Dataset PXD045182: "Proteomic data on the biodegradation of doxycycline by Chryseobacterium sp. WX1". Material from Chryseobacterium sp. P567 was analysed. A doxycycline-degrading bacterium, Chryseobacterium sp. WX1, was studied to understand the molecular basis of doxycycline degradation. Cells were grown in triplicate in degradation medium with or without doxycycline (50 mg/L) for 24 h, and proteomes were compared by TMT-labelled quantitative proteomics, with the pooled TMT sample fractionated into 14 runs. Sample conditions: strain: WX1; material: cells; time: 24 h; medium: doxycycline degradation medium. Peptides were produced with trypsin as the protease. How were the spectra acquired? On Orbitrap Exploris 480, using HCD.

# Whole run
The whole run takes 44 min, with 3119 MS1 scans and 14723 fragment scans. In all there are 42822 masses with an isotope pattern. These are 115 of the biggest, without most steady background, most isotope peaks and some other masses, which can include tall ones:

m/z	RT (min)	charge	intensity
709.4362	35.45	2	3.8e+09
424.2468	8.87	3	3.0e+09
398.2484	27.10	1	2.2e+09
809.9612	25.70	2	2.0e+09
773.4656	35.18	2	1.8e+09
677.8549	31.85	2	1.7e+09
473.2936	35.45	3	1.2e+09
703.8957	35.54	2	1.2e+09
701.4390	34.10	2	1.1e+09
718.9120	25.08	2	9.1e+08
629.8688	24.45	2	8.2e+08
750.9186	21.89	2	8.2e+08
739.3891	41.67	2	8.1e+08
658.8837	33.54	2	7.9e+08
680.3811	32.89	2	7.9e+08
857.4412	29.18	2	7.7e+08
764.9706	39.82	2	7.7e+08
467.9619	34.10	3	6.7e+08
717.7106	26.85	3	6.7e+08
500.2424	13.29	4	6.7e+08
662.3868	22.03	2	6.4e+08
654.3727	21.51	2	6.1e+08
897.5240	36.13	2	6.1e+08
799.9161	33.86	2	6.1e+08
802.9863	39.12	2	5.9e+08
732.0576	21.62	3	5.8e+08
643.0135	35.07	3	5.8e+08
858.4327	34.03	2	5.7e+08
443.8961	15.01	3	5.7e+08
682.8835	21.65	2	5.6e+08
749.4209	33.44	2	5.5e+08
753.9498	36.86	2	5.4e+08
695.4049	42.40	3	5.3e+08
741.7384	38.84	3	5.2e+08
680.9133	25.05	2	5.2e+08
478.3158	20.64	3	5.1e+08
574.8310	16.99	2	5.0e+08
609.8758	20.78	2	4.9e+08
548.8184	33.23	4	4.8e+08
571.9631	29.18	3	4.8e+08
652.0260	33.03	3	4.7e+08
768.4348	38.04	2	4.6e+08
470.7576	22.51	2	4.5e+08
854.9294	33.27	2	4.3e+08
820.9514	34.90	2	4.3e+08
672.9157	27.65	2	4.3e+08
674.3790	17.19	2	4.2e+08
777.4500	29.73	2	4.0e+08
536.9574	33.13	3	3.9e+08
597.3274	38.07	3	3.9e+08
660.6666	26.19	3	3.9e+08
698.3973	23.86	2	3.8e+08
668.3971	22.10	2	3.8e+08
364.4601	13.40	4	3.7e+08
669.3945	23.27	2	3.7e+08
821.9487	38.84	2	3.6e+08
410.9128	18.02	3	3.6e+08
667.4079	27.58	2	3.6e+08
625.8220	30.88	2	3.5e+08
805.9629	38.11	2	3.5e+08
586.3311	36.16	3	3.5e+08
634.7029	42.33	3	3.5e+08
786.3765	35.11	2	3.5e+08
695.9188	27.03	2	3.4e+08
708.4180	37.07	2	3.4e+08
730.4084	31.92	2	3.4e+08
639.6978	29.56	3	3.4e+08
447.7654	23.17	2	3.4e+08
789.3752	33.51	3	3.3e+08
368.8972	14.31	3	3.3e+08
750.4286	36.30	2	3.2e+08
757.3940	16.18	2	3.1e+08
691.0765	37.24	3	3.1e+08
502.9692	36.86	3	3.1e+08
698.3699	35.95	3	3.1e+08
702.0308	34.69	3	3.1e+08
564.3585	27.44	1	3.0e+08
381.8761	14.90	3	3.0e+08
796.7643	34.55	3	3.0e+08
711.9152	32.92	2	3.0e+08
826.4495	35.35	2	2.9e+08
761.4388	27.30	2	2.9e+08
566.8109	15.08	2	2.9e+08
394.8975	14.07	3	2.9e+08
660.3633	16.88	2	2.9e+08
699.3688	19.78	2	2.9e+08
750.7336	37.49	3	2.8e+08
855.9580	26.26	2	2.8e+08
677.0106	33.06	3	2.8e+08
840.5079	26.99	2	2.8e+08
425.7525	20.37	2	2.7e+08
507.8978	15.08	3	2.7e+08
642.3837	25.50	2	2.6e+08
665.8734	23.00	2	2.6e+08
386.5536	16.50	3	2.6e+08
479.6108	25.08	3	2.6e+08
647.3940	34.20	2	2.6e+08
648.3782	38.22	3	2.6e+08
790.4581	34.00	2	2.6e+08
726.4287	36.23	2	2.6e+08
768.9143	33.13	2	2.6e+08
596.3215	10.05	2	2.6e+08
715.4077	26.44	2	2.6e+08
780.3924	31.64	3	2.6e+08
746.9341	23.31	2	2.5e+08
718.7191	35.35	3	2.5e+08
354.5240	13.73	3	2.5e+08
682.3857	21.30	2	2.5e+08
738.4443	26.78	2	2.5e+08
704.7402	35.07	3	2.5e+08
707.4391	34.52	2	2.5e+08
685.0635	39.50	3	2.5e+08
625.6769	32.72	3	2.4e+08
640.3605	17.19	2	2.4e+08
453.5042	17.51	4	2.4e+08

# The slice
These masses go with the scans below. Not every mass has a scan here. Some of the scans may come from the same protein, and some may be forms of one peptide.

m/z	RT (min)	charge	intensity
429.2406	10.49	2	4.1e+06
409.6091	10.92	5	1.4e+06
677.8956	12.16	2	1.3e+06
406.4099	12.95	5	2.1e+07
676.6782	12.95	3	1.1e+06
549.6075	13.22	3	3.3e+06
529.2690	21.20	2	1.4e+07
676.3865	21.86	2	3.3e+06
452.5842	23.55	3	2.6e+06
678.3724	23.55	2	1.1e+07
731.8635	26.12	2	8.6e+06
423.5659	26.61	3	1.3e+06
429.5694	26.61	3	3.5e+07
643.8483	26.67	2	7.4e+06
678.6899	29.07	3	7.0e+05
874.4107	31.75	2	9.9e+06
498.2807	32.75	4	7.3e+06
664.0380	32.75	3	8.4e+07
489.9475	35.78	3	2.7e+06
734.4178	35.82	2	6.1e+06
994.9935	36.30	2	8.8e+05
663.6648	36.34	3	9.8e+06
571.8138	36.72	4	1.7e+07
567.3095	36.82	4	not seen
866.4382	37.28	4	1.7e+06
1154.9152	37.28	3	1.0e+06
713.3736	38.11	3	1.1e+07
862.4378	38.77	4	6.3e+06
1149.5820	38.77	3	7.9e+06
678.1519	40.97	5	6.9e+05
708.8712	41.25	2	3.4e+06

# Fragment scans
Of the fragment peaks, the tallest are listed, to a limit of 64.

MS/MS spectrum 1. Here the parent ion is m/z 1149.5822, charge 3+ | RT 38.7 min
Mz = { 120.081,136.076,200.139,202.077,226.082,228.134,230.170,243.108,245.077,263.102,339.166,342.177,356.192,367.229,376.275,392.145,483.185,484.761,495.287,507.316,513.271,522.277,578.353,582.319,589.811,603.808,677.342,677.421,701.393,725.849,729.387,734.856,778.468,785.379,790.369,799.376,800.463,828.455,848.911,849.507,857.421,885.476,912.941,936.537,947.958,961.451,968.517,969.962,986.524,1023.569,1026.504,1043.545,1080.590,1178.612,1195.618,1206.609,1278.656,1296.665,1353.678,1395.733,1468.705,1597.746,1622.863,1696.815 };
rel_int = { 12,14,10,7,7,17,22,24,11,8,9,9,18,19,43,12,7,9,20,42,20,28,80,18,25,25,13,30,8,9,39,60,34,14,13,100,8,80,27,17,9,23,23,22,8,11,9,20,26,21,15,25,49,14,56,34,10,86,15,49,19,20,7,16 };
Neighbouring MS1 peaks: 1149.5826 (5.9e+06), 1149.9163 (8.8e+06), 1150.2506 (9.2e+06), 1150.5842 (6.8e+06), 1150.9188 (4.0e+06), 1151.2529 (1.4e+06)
Matches:
  [+229.1629]-HQSFVGTGYFDEVQNIVTN[+0.9840]GSSATVAMK[+229.1629]	99%
From: Isocitrate lyase (aceA, A0A411DK10, Chryseobacterium indologenes)
Labelled peaks: Imm-F 120.081, Imm-Y 136.076, int VQ-CO 200.139, int VQ 228.134, intact tag 230.170, int QN 243.108, int DE 245.077, int FD 263.102, int VQN 342.177, b4-H2O²⁺ 356.192, b1 367.229, y1 376.275, int FDE 392.145, int GYFD 483.185, b7-H2O²⁺ 484.761, b2 495.287, y2 507.316, b8-H2O²⁺ 513.271, b8²⁺ 522.277, y3 578.353, b3 582.319, b9²⁺ 603.808, b10²⁺ 677.342, y4 677.421, a4 701.393, b11-H2O²⁺ 725.849, b4 729.387, b11²⁺ 734.856, y5 778.468, b12-H2O²⁺ 790.369, b12²⁺ 799.376, a5 800.463, b5 828.455, b13²⁺ 848.911, y6 849.507, b6 885.476, b14²⁺ 912.941, y7 936.537, b15-NH3²⁺ 961.451, b7-H2O 968.517, b15²⁺ 969.962, b7 986.524, y8 1023.569, b16²⁺ 1026.504, b8 1043.545, y9 1080.590, a9 1178.612, y10 1195.618, b9 1206.609, y11-H2O 1278.656, y11 1296.665, b10 1353.678, y12 1395.733, b11 1468.705, b12 1597.746, y14 1622.863, b13 1696.815

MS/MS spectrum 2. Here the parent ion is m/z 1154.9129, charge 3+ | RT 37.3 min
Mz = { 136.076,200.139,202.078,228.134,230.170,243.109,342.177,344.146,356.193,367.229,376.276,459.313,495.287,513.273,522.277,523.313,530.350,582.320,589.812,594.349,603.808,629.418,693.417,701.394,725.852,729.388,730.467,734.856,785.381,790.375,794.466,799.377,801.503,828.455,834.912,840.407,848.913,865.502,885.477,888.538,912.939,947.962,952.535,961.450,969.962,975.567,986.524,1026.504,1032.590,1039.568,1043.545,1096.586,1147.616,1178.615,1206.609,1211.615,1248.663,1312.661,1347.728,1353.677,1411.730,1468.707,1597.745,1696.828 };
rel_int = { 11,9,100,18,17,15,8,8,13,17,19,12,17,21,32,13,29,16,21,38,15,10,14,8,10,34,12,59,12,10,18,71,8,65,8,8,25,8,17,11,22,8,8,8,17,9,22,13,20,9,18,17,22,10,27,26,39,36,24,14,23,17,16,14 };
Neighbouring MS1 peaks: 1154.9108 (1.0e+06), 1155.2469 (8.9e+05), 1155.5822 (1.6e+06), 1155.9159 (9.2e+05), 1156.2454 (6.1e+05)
Relative to scan 1, the neutral mass is about 15.99 Da heavier. Recurring here: scan 1's b12, b12²⁺, b13, b13²⁺, b14²⁺, b15²⁺, b16²⁺ and y1. Shifted by that mass: that scan's y2 to 523.313, y3 to 594.349, y4 to 693.417, y5 to 794.466, y6 to 865.502.
Matches:
  [+229.1629]-HQSFVGTGYFDEVQNIVTN[+0.9840]GSSATVAM[+15.9949]K[+229.1629]	90%
From: Isocitrate lyase (aceA, A0A411DK10, Chryseobacterium indologenes)
Labelled peaks: Imm-Y 136.076, int VQ-CO 200.139, int VQ 228.134, intact tag 230.170, int QN 243.109, int VQN 342.177, int DEV 344.146, b4-H2O²⁺ 356.193, b1 367.229, y1 376.276, y2-CH4SO 459.313, b2 495.287, b8-H2O²⁺ 513.273, b8²⁺ 522.277, y2 523.313, y3-CH4SO 530.350, b3 582.320, y3 594.349, b9²⁺ 603.808, y4-CH4SO 629.418, y4 693.417, a4 701.394, b11-H2O²⁺ 725.852, b4 729.388, y5-CH4SO 730.467, b11²⁺ 734.856, b12-H2O²⁺ 790.375, y5 794.466, b12²⁺ 799.377, y6-CH4SO 801.503, b5 828.455, b13²⁺ 848.913, y6 865.502, b6 885.477, y7-CH4SO 888.538, b14²⁺ 912.939, y7 952.535, b15-NH3²⁺ 961.450, b15²⁺ 969.962, y8-CH4SO 975.567, b7 986.524, b16²⁺ 1026.504, y9-CH4SO 1032.590, y8 1039.568, b8 1043.545, y9 1096.586, y10-CH4SO 1147.616, a9 1178.615, b9 1206.609, y10 1211.615, y11-CH4SO 1248.663, y11 1312.661, y12-CH4SO 1347.728, b10 1353.677, y12 1411.730, b11 1468.707, b12 1597.745, b13 1696.828

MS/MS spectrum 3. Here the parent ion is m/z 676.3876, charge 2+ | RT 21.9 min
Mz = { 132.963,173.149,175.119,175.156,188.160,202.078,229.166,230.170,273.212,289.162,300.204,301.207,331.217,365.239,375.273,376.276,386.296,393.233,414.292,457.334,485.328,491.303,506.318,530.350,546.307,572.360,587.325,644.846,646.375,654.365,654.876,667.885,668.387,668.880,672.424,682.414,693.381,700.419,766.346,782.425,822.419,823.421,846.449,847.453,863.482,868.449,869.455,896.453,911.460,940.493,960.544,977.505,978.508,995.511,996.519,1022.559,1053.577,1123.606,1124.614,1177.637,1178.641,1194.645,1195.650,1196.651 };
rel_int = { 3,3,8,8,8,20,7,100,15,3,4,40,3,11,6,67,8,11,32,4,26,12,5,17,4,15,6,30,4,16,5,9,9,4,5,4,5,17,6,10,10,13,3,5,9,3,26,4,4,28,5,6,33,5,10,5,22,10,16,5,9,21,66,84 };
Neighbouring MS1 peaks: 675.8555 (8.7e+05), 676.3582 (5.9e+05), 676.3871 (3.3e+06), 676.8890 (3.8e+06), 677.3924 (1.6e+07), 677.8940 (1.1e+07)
Matches:
  [+229.1629]-TGGTIGMEK[+229.1629]	65%
From: Asparaginase (EG352_19910, A0AAD0YYX1, Chryseobacterium indologenes), if the peptide is right
Labelled peaks: intact tag 230.170, b1 331.217, y1 376.276, b4 546.307, y4 693.381, b7 847.453

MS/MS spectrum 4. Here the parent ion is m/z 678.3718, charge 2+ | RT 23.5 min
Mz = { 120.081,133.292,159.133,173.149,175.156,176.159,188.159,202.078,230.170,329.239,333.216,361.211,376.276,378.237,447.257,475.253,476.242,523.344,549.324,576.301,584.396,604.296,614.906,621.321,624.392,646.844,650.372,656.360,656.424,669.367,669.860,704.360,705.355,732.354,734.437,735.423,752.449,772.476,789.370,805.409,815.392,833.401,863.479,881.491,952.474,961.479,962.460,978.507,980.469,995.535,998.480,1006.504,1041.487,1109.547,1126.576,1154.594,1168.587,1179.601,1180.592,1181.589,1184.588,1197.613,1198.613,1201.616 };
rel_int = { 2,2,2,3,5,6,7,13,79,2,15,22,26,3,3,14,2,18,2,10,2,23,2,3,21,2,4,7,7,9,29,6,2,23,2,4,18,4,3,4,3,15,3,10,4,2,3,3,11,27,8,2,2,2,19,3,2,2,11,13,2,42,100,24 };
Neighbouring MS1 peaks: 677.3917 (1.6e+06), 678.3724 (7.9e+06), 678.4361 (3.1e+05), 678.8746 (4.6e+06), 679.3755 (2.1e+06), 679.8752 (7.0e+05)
Matches:
  [+229.1629]-MNEQTFK[+229.1629]	99%
From: Uncharacterized protein (EU348_11700, A0A411DN66, Chryseobacterium indologenes)
Labelled peaks: Imm-F 120.081, intact tag 230.170, a1 333.216, b1 361.211, y1 376.276, a2 447.257, b2 475.253, y2 523.344, a3 576.301, b3 604.296, y3 624.392, prec-H2O²⁺ 669.367, prec-NH3²⁺ 669.860, a4 704.360, b4 732.354, y4-H2O 734.437, y4-NH3 735.423, y4 752.449, a5 805.409, b5-H2O 815.392, b5 833.401, y5-H2O 863.479, y5 881.491, a6 952.474, b6-H2O 962.460, y6-NH3 978.507, b6 980.469, y6 995.535

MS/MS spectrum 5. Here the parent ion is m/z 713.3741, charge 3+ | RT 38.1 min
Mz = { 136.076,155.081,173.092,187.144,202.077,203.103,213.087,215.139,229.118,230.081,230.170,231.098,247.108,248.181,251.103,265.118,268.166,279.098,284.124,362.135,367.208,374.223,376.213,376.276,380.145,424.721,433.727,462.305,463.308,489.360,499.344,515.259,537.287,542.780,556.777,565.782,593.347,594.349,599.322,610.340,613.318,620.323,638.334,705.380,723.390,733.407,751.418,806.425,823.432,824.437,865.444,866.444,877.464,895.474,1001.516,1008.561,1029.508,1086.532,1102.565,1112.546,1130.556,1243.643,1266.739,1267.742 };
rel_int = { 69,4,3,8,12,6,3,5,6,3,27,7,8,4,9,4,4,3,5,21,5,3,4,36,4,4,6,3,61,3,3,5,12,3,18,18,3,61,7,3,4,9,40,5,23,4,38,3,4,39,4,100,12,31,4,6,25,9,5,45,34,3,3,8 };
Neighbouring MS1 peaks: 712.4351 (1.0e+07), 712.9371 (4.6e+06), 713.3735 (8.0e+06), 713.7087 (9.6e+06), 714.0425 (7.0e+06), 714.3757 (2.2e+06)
Matches:
  [+229.1629]-GSYTIDYTIATEMSK[+229.1629]	99%
From: Isocitrate lyase (aceA, A0A411DK10, Chryseobacterium indologenes)
Labelled peaks: Imm-Y 136.076, int AT-H2O 155.081, int AT 173.092, int TI-CO 187.144, int TE-CO 203.103, int TE-H2O 213.087, int TI 215.139, int ID 229.118, intact tag 230.170, int TE 231.098, int YT-H2O 247.108, int SY 251.103, int YT 265.118, int DY 279.098, int TEM 362.135, b2 374.223, y1 376.276, int DYT 380.145, y2 463.308, b3 537.287, y3 594.349, a4 610.340, b4-H2O 620.323, b4 638.334, y4-H2O 705.380, y4 723.390, b5-H2O 733.407, b5 751.418, y5-H2O 806.425, y5 824.437, b6 866.444, y6-H2O 877.464, y6 895.474, a7 1001.516, y7 1008.561, b7 1029.508, a8 1102.565, b8-H2O 1112.546, b8 1130.556, b9 1243.643

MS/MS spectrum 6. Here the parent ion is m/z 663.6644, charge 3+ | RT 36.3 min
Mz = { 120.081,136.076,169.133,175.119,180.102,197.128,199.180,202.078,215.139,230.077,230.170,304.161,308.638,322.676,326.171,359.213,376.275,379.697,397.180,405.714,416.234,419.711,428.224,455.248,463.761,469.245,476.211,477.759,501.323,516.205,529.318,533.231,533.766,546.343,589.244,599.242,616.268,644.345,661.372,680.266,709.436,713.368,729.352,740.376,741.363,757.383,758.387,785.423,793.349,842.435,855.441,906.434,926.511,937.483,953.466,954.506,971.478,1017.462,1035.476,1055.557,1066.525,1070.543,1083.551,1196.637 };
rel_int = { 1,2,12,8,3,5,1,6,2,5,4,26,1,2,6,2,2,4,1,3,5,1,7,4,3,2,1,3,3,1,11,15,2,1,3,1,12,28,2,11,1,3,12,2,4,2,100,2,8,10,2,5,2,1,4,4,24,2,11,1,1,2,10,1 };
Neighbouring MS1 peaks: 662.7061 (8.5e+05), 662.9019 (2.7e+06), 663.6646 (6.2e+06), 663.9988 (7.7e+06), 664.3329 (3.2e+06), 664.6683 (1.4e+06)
Matches:
  [+229.1629]-EGIDNPVEILM[+15.9949]GGDER	99%
From: Dihydrolipoyllysine-residue succinyltransferase component of 2-oxoglutarate dehydrogenase complex (odhB, A0A411DL09, Chryseobacterium indologenes)
Labelled peaks: int PV-CO 169.133, y1 175.119, int PV 197.128, int DN 230.077, intact tag 230.170, y2 304.161, int PVE 326.171, b1 359.213, y7²⁺ 397.180, b2 416.234, y4 476.211, a3 501.323, y5-NH3 516.205, b3 529.318, y5 533.231, y6-CH4SO 616.268, b4 644.345, y6 680.266, y7-CH4SO 729.352, b5-H2O 740.376, b5-NH3 741.363, b5 758.387, y7 793.349, y8-CH4SO 842.435, b6 855.441, y8 906.434, a7 926.511, b7-NH3 937.483, b7 954.506, y9-CH4SO 971.478, y9-H2O 1017.462, y9 1035.476, a8 1055.557, b8-NH3 1066.525, y10-CH4SO 1070.543, b8 1083.551, b9 1196.637

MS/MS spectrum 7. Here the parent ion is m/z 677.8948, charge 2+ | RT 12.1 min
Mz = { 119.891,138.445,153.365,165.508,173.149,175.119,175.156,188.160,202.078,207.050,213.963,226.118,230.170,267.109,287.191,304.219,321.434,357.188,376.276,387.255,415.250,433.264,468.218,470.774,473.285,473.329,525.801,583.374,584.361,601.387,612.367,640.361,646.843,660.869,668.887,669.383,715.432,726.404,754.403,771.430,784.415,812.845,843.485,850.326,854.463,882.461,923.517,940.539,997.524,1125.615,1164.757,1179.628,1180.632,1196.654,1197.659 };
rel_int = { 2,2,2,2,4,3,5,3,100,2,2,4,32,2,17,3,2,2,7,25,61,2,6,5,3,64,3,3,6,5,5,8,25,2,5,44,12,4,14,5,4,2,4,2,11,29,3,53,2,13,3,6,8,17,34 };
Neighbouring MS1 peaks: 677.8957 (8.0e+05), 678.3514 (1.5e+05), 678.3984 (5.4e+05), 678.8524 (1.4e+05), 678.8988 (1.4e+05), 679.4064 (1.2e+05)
Matches:
  [+229.1629]-GQPQNQPK[+229.1629]	99%
From: Phage tail lysozyme domain-containing protein (EU348_16140, A0A411DQG2, Chryseobacterium indologenes)
Labelled peaks: int QP 226.118, intact tag 230.170, b1 287.191, y1 376.276, a2 387.255, b2 415.250, int QPQN 468.218, y6²⁺ 470.774, y2 473.329, y3-H2O 583.374, y3-NH3 584.361, y3 601.387, a4 612.367, b4 640.361, prec-H2O²⁺ 668.887, prec-NH3²⁺ 669.383, y4 715.432, a5 726.404, b5 754.403, y5 843.485, a6 854.463, b6 882.461, y6-NH3 923.517, y6 940.539

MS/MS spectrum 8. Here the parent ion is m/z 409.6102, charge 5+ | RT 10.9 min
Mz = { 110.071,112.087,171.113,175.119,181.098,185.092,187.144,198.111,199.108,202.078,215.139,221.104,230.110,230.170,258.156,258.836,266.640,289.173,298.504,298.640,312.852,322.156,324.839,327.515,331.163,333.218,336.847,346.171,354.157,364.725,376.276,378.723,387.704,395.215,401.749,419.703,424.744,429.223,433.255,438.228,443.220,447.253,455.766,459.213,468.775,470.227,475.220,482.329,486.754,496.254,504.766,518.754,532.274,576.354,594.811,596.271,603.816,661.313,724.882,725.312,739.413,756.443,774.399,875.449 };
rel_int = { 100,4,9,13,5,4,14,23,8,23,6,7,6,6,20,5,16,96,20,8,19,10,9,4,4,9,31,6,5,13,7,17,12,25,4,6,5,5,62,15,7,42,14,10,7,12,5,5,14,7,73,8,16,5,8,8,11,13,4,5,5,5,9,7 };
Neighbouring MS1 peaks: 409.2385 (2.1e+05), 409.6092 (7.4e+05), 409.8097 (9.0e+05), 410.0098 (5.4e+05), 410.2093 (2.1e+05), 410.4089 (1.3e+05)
Matches:
  [+229.1629]-LRPC[+57.0215]HDPTLEHHM[+15.9949]R	99%
From: Phosphatase PAP2 family protein (EU348_09605, A0A411DM35, Chryseobacterium indologenes)
Labelled peaks: Imm-H 110.071, Imm-R-NH3 112.087, int PT-CO 171.113, y1 175.119, int PT-H2O 181.098, int TL-CO 187.144, y3-CH4SO²⁺ 198.111, int PT 199.108, int TL 215.139, y3²⁺ 230.110, intact tag 230.170, y2-CH4SO 258.156, y4-CH4SO²⁺ 266.640, b5³⁺ 298.504, y4²⁺ 298.640, y2 322.156, b6³⁺ 336.847, y8³⁺ 346.171, y5-H2O²⁺ 354.157, b4²⁺ 378.723, y6-CH4SO²⁺ 387.704, y3-CH4SO 395.215, y6²⁺ 419.703, y7-CH4SO²⁺ 438.228, b5²⁺ 447.253, y3 459.213, y7²⁺ 470.227, b2-NH3 482.329, y8-CH4SO²⁺ 486.754, b6-NH3²⁺ 496.254, b6²⁺ 504.766, y8²⁺ 518.754, y4-CH4SO 532.274, b8-H2O²⁺ 594.811, y4 596.271, b8²⁺ 603.816, y5-CH4SO 661.313, b10²⁺ 724.882, y5 725.312, b4-NH3 739.413, b4 756.443, y6-CH4SO 774.399, y7-CH4SO 875.449

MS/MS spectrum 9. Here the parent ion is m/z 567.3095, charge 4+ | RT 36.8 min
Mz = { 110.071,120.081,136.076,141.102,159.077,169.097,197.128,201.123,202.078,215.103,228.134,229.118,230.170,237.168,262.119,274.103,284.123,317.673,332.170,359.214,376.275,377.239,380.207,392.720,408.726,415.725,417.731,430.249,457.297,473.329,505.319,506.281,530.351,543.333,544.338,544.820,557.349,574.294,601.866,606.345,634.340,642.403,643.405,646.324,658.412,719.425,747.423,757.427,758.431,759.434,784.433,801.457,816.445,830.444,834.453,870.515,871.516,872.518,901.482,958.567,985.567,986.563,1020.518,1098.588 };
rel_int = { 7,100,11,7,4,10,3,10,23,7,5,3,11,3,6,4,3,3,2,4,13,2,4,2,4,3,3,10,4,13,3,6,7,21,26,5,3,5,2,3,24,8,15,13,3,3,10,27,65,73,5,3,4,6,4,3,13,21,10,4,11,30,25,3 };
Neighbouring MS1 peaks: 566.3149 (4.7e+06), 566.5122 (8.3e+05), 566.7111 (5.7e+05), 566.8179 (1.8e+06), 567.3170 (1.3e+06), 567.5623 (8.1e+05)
Matches:
  [+229.1629]-TDAELAAVPALGGSPLTAT[-18.0106]GSR	15%
  [+229.1629]-TDAELAAVPALGGSPLT[-18.0106]ATGSR	15%
  [+229.1629]-TDAELAAVPALGGSPLTATGS[-18.0106]R	10%
From: Dihydrolipoyllysine-residue succinyltransferase component of 2-oxoglutarate dehydrogenase complex (odhB, A0A411DL09, Chryseobacterium indologenes), if the peptide is right
Labelled peaks (top candidate): intact tag 230.170, y8²⁺ 392.720, y6 574.294, b4 646.324, y8 784.433, b6 830.444, b7 901.482, y12 1098.588

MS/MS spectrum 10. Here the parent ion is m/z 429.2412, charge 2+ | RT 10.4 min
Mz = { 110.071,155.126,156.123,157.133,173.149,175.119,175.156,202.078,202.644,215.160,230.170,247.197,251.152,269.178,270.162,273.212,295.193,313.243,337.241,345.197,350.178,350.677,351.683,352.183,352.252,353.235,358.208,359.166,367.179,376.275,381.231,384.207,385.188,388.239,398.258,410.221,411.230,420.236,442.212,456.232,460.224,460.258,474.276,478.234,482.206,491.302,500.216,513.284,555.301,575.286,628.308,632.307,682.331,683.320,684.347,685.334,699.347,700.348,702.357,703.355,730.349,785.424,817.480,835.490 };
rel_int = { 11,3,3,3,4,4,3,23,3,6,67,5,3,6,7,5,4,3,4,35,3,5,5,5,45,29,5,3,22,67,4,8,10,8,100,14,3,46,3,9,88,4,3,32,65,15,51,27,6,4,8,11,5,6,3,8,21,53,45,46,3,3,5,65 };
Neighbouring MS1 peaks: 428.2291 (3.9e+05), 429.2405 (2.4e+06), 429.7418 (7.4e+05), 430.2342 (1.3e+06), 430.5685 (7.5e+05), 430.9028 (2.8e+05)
Matches: no confident match

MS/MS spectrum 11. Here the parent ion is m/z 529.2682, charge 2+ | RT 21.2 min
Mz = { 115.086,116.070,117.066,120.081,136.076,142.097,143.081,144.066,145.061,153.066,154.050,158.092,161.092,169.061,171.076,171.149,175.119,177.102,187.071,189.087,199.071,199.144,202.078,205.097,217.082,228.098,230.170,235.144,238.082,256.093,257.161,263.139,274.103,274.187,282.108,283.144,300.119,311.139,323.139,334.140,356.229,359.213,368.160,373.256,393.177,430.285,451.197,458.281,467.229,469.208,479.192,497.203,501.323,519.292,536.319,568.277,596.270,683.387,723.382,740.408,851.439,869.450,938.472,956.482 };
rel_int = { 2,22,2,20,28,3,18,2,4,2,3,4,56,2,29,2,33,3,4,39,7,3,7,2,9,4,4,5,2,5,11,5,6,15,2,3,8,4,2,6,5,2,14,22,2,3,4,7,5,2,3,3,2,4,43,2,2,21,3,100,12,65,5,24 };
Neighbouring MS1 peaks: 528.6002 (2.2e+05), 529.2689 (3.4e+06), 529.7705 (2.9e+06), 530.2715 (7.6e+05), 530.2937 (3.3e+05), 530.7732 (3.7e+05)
Matches:
  TSEGFYVVR	99%
From: Isocitrate lyase (aceA, A0A411DK10, Chryseobacterium indologenes)
Labelled peaks: Imm-F 120.081, Imm-Y 136.076, y1-NH3 158.092, a2 161.092, int EG-H2O 169.061, b2-H2O 171.076, int VV-CO 171.149, y1 175.119, int GF-CO 177.102, int EG 187.071, b2 189.087, int SE-H2O 199.071, int VV 199.144, int GF 205.097, int SE 217.082, int YV-CO 235.144, int SEG-H2O 256.093, y2-NH3 257.161, int YV 263.139, int SEG 274.103, y2 274.187, int FY-CO 283.144, b3-H2O 300.119, int FY 311.139, int EGF 334.140, y3-NH3 356.229, int GFY 368.160, y3 373.256, int GFYV 467.229, int EGFY 497.203, y4-NH3 519.292, y4 536.319, y5 683.387, y6-NH3 723.382, y6 740.408, y7-H2O 851.439, y7 869.450, y8-H2O 938.472, y8 956.482

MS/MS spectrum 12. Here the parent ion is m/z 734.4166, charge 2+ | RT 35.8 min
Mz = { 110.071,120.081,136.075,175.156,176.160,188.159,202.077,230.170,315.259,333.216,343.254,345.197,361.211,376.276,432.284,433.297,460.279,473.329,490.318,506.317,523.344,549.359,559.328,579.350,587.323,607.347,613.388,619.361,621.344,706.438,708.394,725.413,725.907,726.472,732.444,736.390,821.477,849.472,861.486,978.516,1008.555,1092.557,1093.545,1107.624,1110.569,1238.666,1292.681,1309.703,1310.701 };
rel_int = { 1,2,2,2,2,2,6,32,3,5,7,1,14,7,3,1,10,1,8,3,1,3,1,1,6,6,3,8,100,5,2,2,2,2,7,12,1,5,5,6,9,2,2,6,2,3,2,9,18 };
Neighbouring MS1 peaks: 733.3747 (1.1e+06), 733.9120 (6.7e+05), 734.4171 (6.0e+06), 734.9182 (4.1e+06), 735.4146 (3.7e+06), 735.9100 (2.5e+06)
Matches:
  [+229.1629]-MVFEIENK[+229.1629]	99%
From: ABC transporter (AOB46_09155, A0A0N0ZW06, Chryseobacterium indologenes)
Labelled peaks: Imm-F 120.081, intact tag 230.170, a1 333.216, b1 361.211, y1 376.276, a2 432.284, b2 460.279, y2 490.318, a3 579.350, b3 607.347, y3 619.361, a4 708.394, prec-H2O²⁺ 725.413, prec-NH3²⁺ 725.907, y4 732.444, b4 736.390, a5 821.477, b5 849.472, y5 861.486, b6 978.516, y6 1008.555, b7 1092.557, y7 1107.624

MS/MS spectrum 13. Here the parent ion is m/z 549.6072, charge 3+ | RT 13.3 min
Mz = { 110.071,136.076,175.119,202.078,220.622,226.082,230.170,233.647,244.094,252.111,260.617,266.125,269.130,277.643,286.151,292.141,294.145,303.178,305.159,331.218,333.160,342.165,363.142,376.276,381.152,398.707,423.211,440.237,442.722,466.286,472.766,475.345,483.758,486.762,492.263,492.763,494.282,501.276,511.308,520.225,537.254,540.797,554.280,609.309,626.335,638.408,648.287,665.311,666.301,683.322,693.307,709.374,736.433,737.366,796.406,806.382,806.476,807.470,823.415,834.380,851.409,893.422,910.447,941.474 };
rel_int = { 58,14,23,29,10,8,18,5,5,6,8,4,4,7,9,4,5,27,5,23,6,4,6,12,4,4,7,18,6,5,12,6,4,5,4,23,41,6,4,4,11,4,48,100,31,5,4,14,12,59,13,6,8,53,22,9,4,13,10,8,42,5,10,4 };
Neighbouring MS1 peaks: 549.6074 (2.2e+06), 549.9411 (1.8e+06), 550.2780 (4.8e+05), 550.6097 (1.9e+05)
Matches:
  [+229.1629]-TYDQNLENHQR	99%
From: J domain-containing protein (EU348_08145, A0A411DLH1, Chryseobacterium indologenes)
Labelled peaks: Imm-H 110.071, Imm-Y 136.076, y1 175.119, y3²⁺ 220.622, intact tag 230.170, int DQ 244.094, int NH 252.111, int HQ 266.125, y4-NH3²⁺ 269.130, y4²⁺ 277.643, y2-NH3 286.151, y2 303.178, b1 331.218, y5-H2O²⁺ 333.160, y5²⁺ 342.165, int ENH-H2O 363.142, int ENH 381.152, y6²⁺ 398.707, y3-NH3 423.211, y3 440.237, a2 466.286, b2 494.282, y4-NH3 537.254, y4 554.280, b3 609.309, y5-H2O 665.311, y5-NH3 666.301, y5 683.322, a4 709.374, b4 737.366, y6 796.406, a5 823.415, b5-NH3 834.380, b5 851.409, y7-NH3 893.422, y7 910.447

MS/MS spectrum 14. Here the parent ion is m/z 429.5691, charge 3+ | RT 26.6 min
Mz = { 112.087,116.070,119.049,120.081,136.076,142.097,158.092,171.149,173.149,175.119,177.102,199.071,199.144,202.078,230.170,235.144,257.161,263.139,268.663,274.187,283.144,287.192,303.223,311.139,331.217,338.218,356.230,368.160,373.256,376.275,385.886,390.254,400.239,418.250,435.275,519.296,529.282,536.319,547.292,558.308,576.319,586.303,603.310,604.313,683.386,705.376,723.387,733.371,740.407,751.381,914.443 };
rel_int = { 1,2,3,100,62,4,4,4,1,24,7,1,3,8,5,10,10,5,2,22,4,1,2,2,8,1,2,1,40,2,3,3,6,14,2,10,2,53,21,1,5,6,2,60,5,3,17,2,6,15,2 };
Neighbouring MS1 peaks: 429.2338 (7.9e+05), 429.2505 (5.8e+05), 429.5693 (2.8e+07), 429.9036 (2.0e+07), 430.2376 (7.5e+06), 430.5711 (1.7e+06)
Compared with scan 11, the neutral mass is about 229.16 Da heavier. Shared peaks include scan 11's y1, y2, y3, y4, y5 and y6. Shifted by that mass: that scan's b2 to 418.250.
Matches:
  [+229.1629]-TSEGFYVVR	99%
From: Isocitrate lyase (aceA, A0A411DK10, Chryseobacterium indologenes)
Labelled peaks: Imm-R-NH3 112.087, Imm-F 120.081, Imm-Y 136.076, y1-NH3 158.092, int VV-CO 171.149, y1 175.119, int VV 199.144, intact tag 230.170, int YV-CO 235.144, y2-NH3 257.161, int YV 263.139, y4²⁺ 268.663, y2 274.187, int FY-CO 283.144, a1 303.223, int FY 311.139, b1 331.217, y3-NH3 356.230, int GFY 368.160, y3 373.256, a2 390.254, b2-H2O 400.239, b2 418.250, a3 519.296, b3-H2O 529.282, y4 536.319, b3 547.292, a4 576.319, b4-H2O 586.303, b4 604.313, y5 683.386, y6-NH3 723.387, b5-H2O 733.371, y6 740.407, b5 751.381, b6 914.443

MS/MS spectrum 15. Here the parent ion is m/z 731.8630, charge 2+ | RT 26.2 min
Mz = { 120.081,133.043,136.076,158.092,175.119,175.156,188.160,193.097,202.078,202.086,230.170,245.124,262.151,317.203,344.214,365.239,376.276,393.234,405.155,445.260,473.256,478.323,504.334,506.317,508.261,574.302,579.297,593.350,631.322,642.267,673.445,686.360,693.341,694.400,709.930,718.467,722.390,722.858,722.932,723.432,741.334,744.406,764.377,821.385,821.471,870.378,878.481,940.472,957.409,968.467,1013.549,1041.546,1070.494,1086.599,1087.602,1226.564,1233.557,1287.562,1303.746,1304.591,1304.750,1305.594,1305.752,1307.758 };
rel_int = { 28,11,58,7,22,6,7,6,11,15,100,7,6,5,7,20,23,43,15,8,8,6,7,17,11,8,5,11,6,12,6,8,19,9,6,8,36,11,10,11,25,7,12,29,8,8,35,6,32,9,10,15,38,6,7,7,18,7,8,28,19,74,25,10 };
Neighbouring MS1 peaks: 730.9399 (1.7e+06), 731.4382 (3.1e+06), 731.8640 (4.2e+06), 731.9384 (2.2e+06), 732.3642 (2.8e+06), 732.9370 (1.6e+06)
Matches:
  [+229.1629]-YLSEVGYC[+57.0215]SR	99%
From: Pseudouridine synthase (rluF, A0AAJ1R3Y1, Chryseobacterium gambrini)
Labelled peaks: Imm-C(cam) 133.043, Imm-Y 136.076, y1-NH3 158.092, y1 175.119, intact tag 230.170, y2-NH3 245.124, y2 262.151, a1 365.239, b1 393.234, y3-NH3 405.155, a2 478.323, b2 506.317, b3 593.350, y5 642.267, a4 694.400, b4 722.390, prec-H2O²⁺ 722.858, y6 741.334, y7 870.378, b6 878.481, y8 957.409, a7 1013.549, b7 1041.546, y9 1070.494

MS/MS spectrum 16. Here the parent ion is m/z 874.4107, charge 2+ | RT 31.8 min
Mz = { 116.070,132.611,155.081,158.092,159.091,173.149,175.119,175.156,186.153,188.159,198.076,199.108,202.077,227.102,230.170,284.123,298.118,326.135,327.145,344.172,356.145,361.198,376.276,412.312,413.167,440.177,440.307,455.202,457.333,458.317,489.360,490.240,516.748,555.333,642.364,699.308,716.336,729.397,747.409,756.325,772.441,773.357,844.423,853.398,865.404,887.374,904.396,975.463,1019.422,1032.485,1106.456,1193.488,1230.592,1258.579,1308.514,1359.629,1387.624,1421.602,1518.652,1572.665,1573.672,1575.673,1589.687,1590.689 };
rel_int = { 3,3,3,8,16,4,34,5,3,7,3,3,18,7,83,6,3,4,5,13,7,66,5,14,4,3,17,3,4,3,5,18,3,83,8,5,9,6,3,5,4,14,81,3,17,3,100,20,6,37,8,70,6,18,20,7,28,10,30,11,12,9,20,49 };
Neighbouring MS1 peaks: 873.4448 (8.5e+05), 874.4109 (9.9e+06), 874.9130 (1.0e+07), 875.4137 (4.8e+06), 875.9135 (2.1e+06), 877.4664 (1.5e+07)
Matches:
  [+229.1629]-PLDSSDMGPEEWR	99%
From: Asparaginase (EG352_19910, A0AAD0YYX1, Chryseobacterium indologenes)
Labelled peaks: int GP 155.081, y1-NH3 158.092, Imm-W 159.091, y1 175.119, int PE-CO 199.108, int PE 227.102, intact tag 230.170, int GPE 284.123, y2-NH3 344.172, int PEE 356.145, y2 361.198, a2 412.312, int GPEE 413.167, b2 440.307, y3 490.240, b3 555.333, b4 642.364, y5-NH3 699.308, y5 716.336, b5 729.397, y6-NH3 756.325, y6 773.357, b6 844.423, prec-H2O²⁺ 865.404, y7-NH3 887.374, y7 904.396, b7 975.463, y8 1019.422, b8 1032.485, y9 1106.456, y10 1193.488, a10 1230.592, b10 1258.579, y11 1308.514, a11 1359.629, b11 1387.624, y12 1421.602

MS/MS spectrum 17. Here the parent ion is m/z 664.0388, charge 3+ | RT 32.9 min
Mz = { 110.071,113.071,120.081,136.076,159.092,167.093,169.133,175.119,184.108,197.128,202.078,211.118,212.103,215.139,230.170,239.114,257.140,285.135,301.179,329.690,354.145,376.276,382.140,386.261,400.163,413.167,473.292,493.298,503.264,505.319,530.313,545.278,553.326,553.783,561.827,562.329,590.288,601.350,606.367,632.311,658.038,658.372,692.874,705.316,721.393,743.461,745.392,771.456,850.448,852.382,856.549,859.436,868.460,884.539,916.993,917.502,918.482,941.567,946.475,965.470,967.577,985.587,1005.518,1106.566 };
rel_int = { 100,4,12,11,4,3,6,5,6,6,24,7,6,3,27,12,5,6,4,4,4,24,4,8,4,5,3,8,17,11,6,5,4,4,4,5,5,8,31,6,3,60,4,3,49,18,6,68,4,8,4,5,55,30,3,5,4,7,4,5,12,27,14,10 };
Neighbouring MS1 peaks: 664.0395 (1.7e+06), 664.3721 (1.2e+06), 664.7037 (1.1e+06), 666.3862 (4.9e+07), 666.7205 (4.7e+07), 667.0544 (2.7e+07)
Matches:
  [+229.1629]-GVSGAGLITHFDTEK[+229.1629]	99%
From: 3-oxoacyl-[acyl-carrier-protein] synthase 2 (fabF, A0A411DRI8, Chryseobacterium indologenes)
Labelled peaks: Imm-H 110.071, Imm-F 120.081, int IT-H2O 197.128, int TH-CO 211.118, int IT 215.139, intact tag 230.170, int TH 239.114, int HF-CO 257.140, int HF 285.135, y1 376.276, b2 386.261, int HFD 400.163, b3 473.292, y6²⁺ 503.264, y2 505.319, b4 530.313, y7-NH3²⁺ 545.278, y7²⁺ 553.783, b10²⁺ 561.827, b10²⁺ 13C 562.329, b5 601.350, y3 606.367, prec-H2O³⁺ 658.038, b6 658.372, b12²⁺ 692.874, y4 721.393, a7 743.461, b7 771.456, y5-H2O 850.448, a8 856.549, y5 868.460, b8 884.539, b9-H2O 967.577, b9 985.587, y6 1005.518, y7 1106.566

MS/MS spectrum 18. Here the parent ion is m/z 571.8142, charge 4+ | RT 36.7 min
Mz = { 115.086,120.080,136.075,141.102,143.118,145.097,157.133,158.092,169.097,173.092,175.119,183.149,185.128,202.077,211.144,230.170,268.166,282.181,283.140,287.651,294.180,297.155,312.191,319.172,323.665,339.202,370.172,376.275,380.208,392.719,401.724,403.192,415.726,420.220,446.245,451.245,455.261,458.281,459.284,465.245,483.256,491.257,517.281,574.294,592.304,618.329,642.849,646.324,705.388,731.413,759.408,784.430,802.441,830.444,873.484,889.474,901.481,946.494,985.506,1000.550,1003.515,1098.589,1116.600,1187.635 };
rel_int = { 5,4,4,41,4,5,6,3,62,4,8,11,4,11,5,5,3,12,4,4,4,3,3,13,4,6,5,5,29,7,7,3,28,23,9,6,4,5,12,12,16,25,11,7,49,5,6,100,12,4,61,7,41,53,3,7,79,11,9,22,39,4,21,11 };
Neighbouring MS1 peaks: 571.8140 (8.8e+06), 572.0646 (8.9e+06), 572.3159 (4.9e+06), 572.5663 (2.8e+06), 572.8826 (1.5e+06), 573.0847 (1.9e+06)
Matches:
  [+229.1629]-TDAELAAVPALGGSPLTATGSR	99%
From: Dihydrolipoyllysine-residue succinyltransferase component of 2-oxoglutarate dehydrogenase complex (odhB, A0A411DL09, Chryseobacterium indologenes)
Labelled peaks: int PA-CO 141.102, int TA-CO 145.097, int LA-CO 157.133, y1-NH3 158.092, int PA 169.097, int TA 173.092, y1 175.119, int PL-CO 183.149, int LA 185.128, int PL 211.144, intact tag 230.170, int AVP 268.166, int PAL 282.181, y6-H2O²⁺ 287.651, int PLT-H2O 294.180, int PLT 312.191, y3 319.172, int AAVP 339.202, y8-H2O²⁺ 392.719, y8²⁺ 401.724, y4-NH3 403.192, y4 420.220, b2 446.245, int PALGGS 483.256, y5 491.257, b3 517.281, y6-H2O 574.294, y6 592.304, a4 618.329, y14²⁺ 642.849, b4 646.324, y7 705.388, a5 731.413, b5 759.408, y8-H2O 784.430, y8 802.441, b6 830.444, a7 873.484, y9 889.474, b7 901.481, y10 946.494, y11-H2O 985.506, b8 1000.550, y11 1003.515, y12-H2O 1098.589, y12 1116.600, y13 1187.635

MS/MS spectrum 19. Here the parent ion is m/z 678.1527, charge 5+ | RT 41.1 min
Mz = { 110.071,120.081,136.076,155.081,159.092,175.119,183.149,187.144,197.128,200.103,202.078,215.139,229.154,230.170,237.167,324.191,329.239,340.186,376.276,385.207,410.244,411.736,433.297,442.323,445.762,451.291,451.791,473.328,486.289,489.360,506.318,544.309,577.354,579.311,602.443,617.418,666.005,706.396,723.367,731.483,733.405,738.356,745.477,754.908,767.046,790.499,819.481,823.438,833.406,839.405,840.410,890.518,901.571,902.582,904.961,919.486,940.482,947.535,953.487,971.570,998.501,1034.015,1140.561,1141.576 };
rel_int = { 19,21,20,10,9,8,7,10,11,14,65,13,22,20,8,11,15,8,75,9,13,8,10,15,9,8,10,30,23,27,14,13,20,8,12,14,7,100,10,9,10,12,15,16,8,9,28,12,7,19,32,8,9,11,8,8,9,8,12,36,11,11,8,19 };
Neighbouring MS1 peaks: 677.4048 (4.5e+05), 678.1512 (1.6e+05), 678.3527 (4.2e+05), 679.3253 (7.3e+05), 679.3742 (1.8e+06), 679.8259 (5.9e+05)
Matches:
  [+229.1629]-IYAELAGAAMTADAYHMTAPHPEGAGAIK[+229.1629]	99%
From: 3-oxoacyl-[acyl-carrier-protein] synthase 2 (fabF, A0A411DRI8, Chryseobacterium indologenes)
Labelled peaks: Imm-H 110.071, Imm-Y 136.076, int AGA 200.103, intact tag 230.170, y1 376.276, int AELA 385.207, y8²⁺ 486.289, y2 489.360, b2 506.318, b3 577.354, y4 617.418, b4 706.396, y6 745.477, y13²⁺ 754.908, b5 819.481, y14²⁺ 823.438, b6 890.518, y15²⁺ 904.961, y16²⁺ 940.482, b7 947.535, y8 971.570, y20-H2O²⁺ 1140.561

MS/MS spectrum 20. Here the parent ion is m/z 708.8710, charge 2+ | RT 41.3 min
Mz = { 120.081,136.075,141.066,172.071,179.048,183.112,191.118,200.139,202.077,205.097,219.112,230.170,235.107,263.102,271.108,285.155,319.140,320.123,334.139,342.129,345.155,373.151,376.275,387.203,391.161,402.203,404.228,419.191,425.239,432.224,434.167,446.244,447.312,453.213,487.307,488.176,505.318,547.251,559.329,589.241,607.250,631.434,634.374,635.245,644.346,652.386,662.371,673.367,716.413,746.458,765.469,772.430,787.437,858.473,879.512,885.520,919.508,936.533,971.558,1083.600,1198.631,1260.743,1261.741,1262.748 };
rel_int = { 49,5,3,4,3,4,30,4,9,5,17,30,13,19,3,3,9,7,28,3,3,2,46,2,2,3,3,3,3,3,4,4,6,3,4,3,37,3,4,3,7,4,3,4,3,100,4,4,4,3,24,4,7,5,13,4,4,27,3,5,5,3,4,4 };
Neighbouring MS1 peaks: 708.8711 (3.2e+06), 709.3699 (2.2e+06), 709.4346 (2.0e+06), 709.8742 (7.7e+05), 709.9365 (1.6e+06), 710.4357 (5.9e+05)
Matches:
  AFDFGNIFEK[+229.1629]	99%
From: Asparaginase (EG352_19910, A0AAD0YYX1, Chryseobacterium indologenes)
Labelled peaks: Imm-F 120.081, int GN 172.071, a2 191.118, int FG 205.097, b2 219.112, intact tag 230.170, int FD-CO 235.107, int FD 263.102, int GNI 285.155, int FGN 319.140, int DFG 320.123, b3 334.139, y1 376.275, int FGNI 432.224, int DFGN 434.167, y2-H2O 487.307, y2 505.318, y3-H2O 634.374, b6-NH3 635.245, y3 652.386, y4 765.469, y5 879.512, y6-NH3 919.508, y6 936.533, y7 1083.600, y8 1198.631

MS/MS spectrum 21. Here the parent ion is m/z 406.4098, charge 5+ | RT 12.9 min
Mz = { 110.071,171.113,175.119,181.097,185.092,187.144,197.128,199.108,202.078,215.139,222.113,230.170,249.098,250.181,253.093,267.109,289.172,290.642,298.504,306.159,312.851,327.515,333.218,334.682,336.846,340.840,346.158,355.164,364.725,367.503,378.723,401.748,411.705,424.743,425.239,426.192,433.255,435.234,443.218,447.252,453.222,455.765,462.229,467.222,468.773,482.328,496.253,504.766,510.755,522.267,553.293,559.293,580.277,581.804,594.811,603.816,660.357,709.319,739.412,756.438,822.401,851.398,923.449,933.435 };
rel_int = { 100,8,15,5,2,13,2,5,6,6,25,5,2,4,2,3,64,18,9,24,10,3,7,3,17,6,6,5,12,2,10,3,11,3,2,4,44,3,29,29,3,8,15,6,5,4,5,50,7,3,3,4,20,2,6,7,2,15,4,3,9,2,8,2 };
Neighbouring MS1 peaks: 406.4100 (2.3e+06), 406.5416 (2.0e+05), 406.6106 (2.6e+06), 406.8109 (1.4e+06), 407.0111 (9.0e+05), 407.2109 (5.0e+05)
Against scan 8, the neutral mass is about 16.00 Da lighter. Shared peaks include that scan's b4, b4²⁺, b5²⁺, b5³⁺, b6²⁺, b6³⁺, b8²⁺ and y1. Shifted by that mass, divided by the ion's charge: scan 8's y2 to 306.159, y3 to 443.218, y3²⁺ to 222.113, y4 to 580.277, y4²⁺ to 290.642.
Matches:
  [+229.1629]-LRPC[+57.0215]HDPTLEHHMR	99%
From: Phosphatase PAP2 family protein (EU348_09605, A0A411DM35, Chryseobacterium indologenes)
Labelled peaks: Imm-H 110.071, int PT-CO 171.113, y1 175.119, int PT-H2O 181.097, int TL-CO 187.144, int TL-H2O 197.128, int PT 199.108, int TL 215.139, y3²⁺ 222.113, intact tag 230.170, int EH-H2O 249.098, b2²⁺ 250.181, int HD 253.093, int EH 267.109, y4²⁺ 290.642, b5³⁺ 298.504, y2 306.159, b6³⁺ 336.846, y8³⁺ 340.840, y5-H2O²⁺ 346.158, y5²⁺ 355.164, b4²⁺ 378.723, y6²⁺ 411.705, y3-NH3 426.192, y3 443.218, b5²⁺ 447.252, y7-H2O²⁺ 453.222, y7²⁺ 462.229, b2-NH3 482.328, b6-NH3²⁺ 496.253, b6²⁺ 504.766, y8²⁺ 510.755, b7²⁺ 553.293, y4 580.277, b8-H2O²⁺ 594.811, b8²⁺ 603.816, b9²⁺ 660.357, y5 709.319, b4-NH3 739.412, b4 756.438, y6 822.401, y7 923.449

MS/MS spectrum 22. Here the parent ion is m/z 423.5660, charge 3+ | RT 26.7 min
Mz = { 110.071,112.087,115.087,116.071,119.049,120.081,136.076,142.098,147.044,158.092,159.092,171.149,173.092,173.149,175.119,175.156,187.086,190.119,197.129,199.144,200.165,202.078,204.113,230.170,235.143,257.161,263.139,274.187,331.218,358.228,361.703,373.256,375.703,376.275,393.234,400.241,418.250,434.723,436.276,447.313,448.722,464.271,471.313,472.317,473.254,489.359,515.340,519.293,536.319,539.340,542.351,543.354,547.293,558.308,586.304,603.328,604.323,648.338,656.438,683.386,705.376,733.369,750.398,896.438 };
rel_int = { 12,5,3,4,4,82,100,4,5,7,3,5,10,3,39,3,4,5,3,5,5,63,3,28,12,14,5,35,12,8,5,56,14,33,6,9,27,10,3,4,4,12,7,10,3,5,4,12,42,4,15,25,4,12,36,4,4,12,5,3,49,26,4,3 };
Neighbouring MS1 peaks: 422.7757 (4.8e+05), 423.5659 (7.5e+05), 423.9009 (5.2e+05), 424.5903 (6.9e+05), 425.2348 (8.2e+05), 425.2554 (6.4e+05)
Matches: not identified

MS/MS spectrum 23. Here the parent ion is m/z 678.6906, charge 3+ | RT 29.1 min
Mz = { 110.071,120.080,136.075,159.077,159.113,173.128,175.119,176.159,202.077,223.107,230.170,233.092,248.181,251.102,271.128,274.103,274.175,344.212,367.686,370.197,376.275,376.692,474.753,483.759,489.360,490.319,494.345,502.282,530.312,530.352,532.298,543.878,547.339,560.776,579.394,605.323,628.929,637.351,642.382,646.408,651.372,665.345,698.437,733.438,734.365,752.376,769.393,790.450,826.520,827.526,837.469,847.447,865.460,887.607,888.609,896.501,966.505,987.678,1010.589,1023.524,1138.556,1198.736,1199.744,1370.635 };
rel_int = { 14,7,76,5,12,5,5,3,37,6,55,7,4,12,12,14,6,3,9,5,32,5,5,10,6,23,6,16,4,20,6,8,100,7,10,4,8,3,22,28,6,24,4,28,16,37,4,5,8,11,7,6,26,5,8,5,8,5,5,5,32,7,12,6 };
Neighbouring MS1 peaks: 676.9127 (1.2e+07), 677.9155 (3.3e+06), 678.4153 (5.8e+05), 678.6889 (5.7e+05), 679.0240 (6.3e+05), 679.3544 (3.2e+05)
Matches:
  [+229.1629]-NGTYSLTGDYSVGNK[+229.1629]	99%
From: ABC transporter permease (EU348_05150, A0A411DJR0, Chryseobacterium indologenes)
Labelled peaks: Imm-Y 136.075, int GT 159.077, int YS-CO 223.107, intact tag 230.170, int YS-H2O 233.092, int YS 251.102, int TGD 274.103, y3²⁺ 274.175, b1 344.212, y1 376.275, y2 490.319, b3 502.282, y3-NH3 530.312, y3 547.339, a4 637.351, y4 646.408, b4 665.345, y5 733.438, b5-H2O 734.365, b5 752.376, a6 837.469, b6-H2O 847.447, b6 865.460, y6 896.501, b7 966.505, b8 1023.524, b9 1138.556, b11-H2O 1370.635

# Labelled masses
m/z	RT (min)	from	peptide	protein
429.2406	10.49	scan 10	unknown	-
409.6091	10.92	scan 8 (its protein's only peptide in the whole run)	[+229.1629]-LRPC[+57.0215]HDPTLEHHM[+15.9949]R	Phosphatase PAP2 family protein (A0A411DM35) (rests on one peptide)
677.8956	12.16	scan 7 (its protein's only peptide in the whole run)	[+229.1629]-GQPQNQPK[+229.1629]	Phage tail lysozyme domain-containing protein (A0A411DQG2) (rests on one peptide)
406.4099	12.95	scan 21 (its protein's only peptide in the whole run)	[+229.1629]-LRPC[+57.0215]HDPTLEHHMR	Phosphatase PAP2 family protein (A0A411DM35) (rests on one peptide)
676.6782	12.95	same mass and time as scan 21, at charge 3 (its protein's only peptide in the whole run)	[+229.1629]-LRPC[+57.0215]HDPTLEHHMR	Phosphatase PAP2 family protein (A0A411DM35) (rests on one peptide)
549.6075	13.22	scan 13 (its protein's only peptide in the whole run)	[+229.1629]-TYDQNLENHQR	J domain-containing protein (A0A411DLH1) (rests on one peptide)
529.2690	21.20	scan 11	TSEGFYVVR	aceA
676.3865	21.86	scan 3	[+229.1629]-TGGTIGMEK[+229.1629] (uncertain)	Asparaginase (A0AAD0YYX1), if the peptide is right
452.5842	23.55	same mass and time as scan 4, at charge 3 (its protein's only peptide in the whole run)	[+229.1629]-MNEQTFK[+229.1629]	Uncharacterized protein (A0A411DN66) (rests on one peptide)
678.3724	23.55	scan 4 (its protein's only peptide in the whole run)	[+229.1629]-MNEQTFK[+229.1629]	Uncharacterized protein (A0A411DN66) (rests on one peptide)
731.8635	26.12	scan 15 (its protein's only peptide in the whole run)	[+229.1629]-YLSEVGYC[+57.0215]SR	rluF (rests on one peptide)
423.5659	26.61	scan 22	unknown	-
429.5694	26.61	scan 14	[+229.1629]-TSEGFYVVR	aceA
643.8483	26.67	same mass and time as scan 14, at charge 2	[+229.1629]-TSEGFYVVR	aceA
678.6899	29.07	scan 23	[+229.1629]-NGTYSLTGDYSVGNK[+229.1629]	ABC transporter permease (A0A411DJR0)
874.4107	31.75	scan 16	[+229.1629]-PLDSSDMGPEEWR	Asparaginase (A0AAD0YYX1)
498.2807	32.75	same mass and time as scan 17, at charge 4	[+229.1629]-GVSGAGLITHFDTEK[+229.1629]	fabF
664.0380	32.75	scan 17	[+229.1629]-GVSGAGLITHFDTEK[+229.1629]	fabF
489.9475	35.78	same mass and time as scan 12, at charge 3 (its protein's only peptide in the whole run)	[+229.1629]-MVFEIENK[+229.1629]	ABC transporter (A0A0N0ZW06) (rests on one peptide)
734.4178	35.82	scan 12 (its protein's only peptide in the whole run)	[+229.1629]-MVFEIENK[+229.1629]	ABC transporter (A0A0N0ZW06) (rests on one peptide)
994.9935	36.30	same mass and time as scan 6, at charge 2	[+229.1629]-EGIDNPVEILM[+15.9949]GGDER	odhB
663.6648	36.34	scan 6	[+229.1629]-EGIDNPVEILM[+15.9949]GGDER	odhB
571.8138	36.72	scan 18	[+229.1629]-TDAELAAVPALGGSPLTATGSR	odhB
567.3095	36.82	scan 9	[+229.1629]-TDAELAAVPALGGSPLTAT[-18.0106]GSR (only a guess)	odhB, if the peptide is right
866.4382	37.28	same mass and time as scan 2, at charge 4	[+229.1629]-HQSFVGTGYFDEVQNIVTN[+0.9840]GSSATVAM[+15.9949]K[+229.1629]	aceA
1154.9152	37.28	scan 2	[+229.1629]-HQSFVGTGYFDEVQNIVTN[+0.9840]GSSATVAM[+15.9949]K[+229.1629]	aceA
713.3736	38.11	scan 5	[+229.1629]-GSYTIDYTIATEMSK[+229.1629]	aceA
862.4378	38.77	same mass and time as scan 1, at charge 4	[+229.1629]-HQSFVGTGYFDEVQNIVTN[+0.9840]GSSATVAMK[+229.1629]	aceA
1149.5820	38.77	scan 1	[+229.1629]-HQSFVGTGYFDEVQNIVTN[+0.9840]GSSATVAMK[+229.1629]	aceA
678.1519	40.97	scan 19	[+229.1629]-IYAELAGAAMTADAYHMTAPHPEGAGAIK[+229.1629]	fabF
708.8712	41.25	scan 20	AFDFGNIFEK[+229.1629]	Asparaginase (A0AAD0YYX1)

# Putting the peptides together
- Scans 1, 2, 5, 11 and 14: 3 peptides of Isocitrate lyase (aceA, A0A411DK10, Chryseobacterium indologenes). These scans cover residues 38-52, 251-259 and 390-417 of its 426 residues.
- Scans 6 and 18: 2 peptides of Dihydrolipoyllysine-residue succinyltransferase component of 2-oxoglutarate dehydrogenase complex (odhB, A0A411DL09, Chryseobacterium indologenes). These scans cover residues 157-178 and 397-412 of its 417 residues. Scan 9 may belong here too.
- Scans 16 and 20: 2 peptides of Asparaginase (EG352_19910, A0AAD0YYX1, Chryseobacterium indologenes). These scans cover residues 27-36 and 55-67 of its 342 residues. Scan 3 may belong here too.
- Scans 17 and 19: 2 peptides of 3-oxoacyl-[acyl-carrier-protein] synthase 2 (fabF, A0A411DRI8, Chryseobacterium indologenes). These scans cover residues 29-43 and 253-281 of its 413 residues.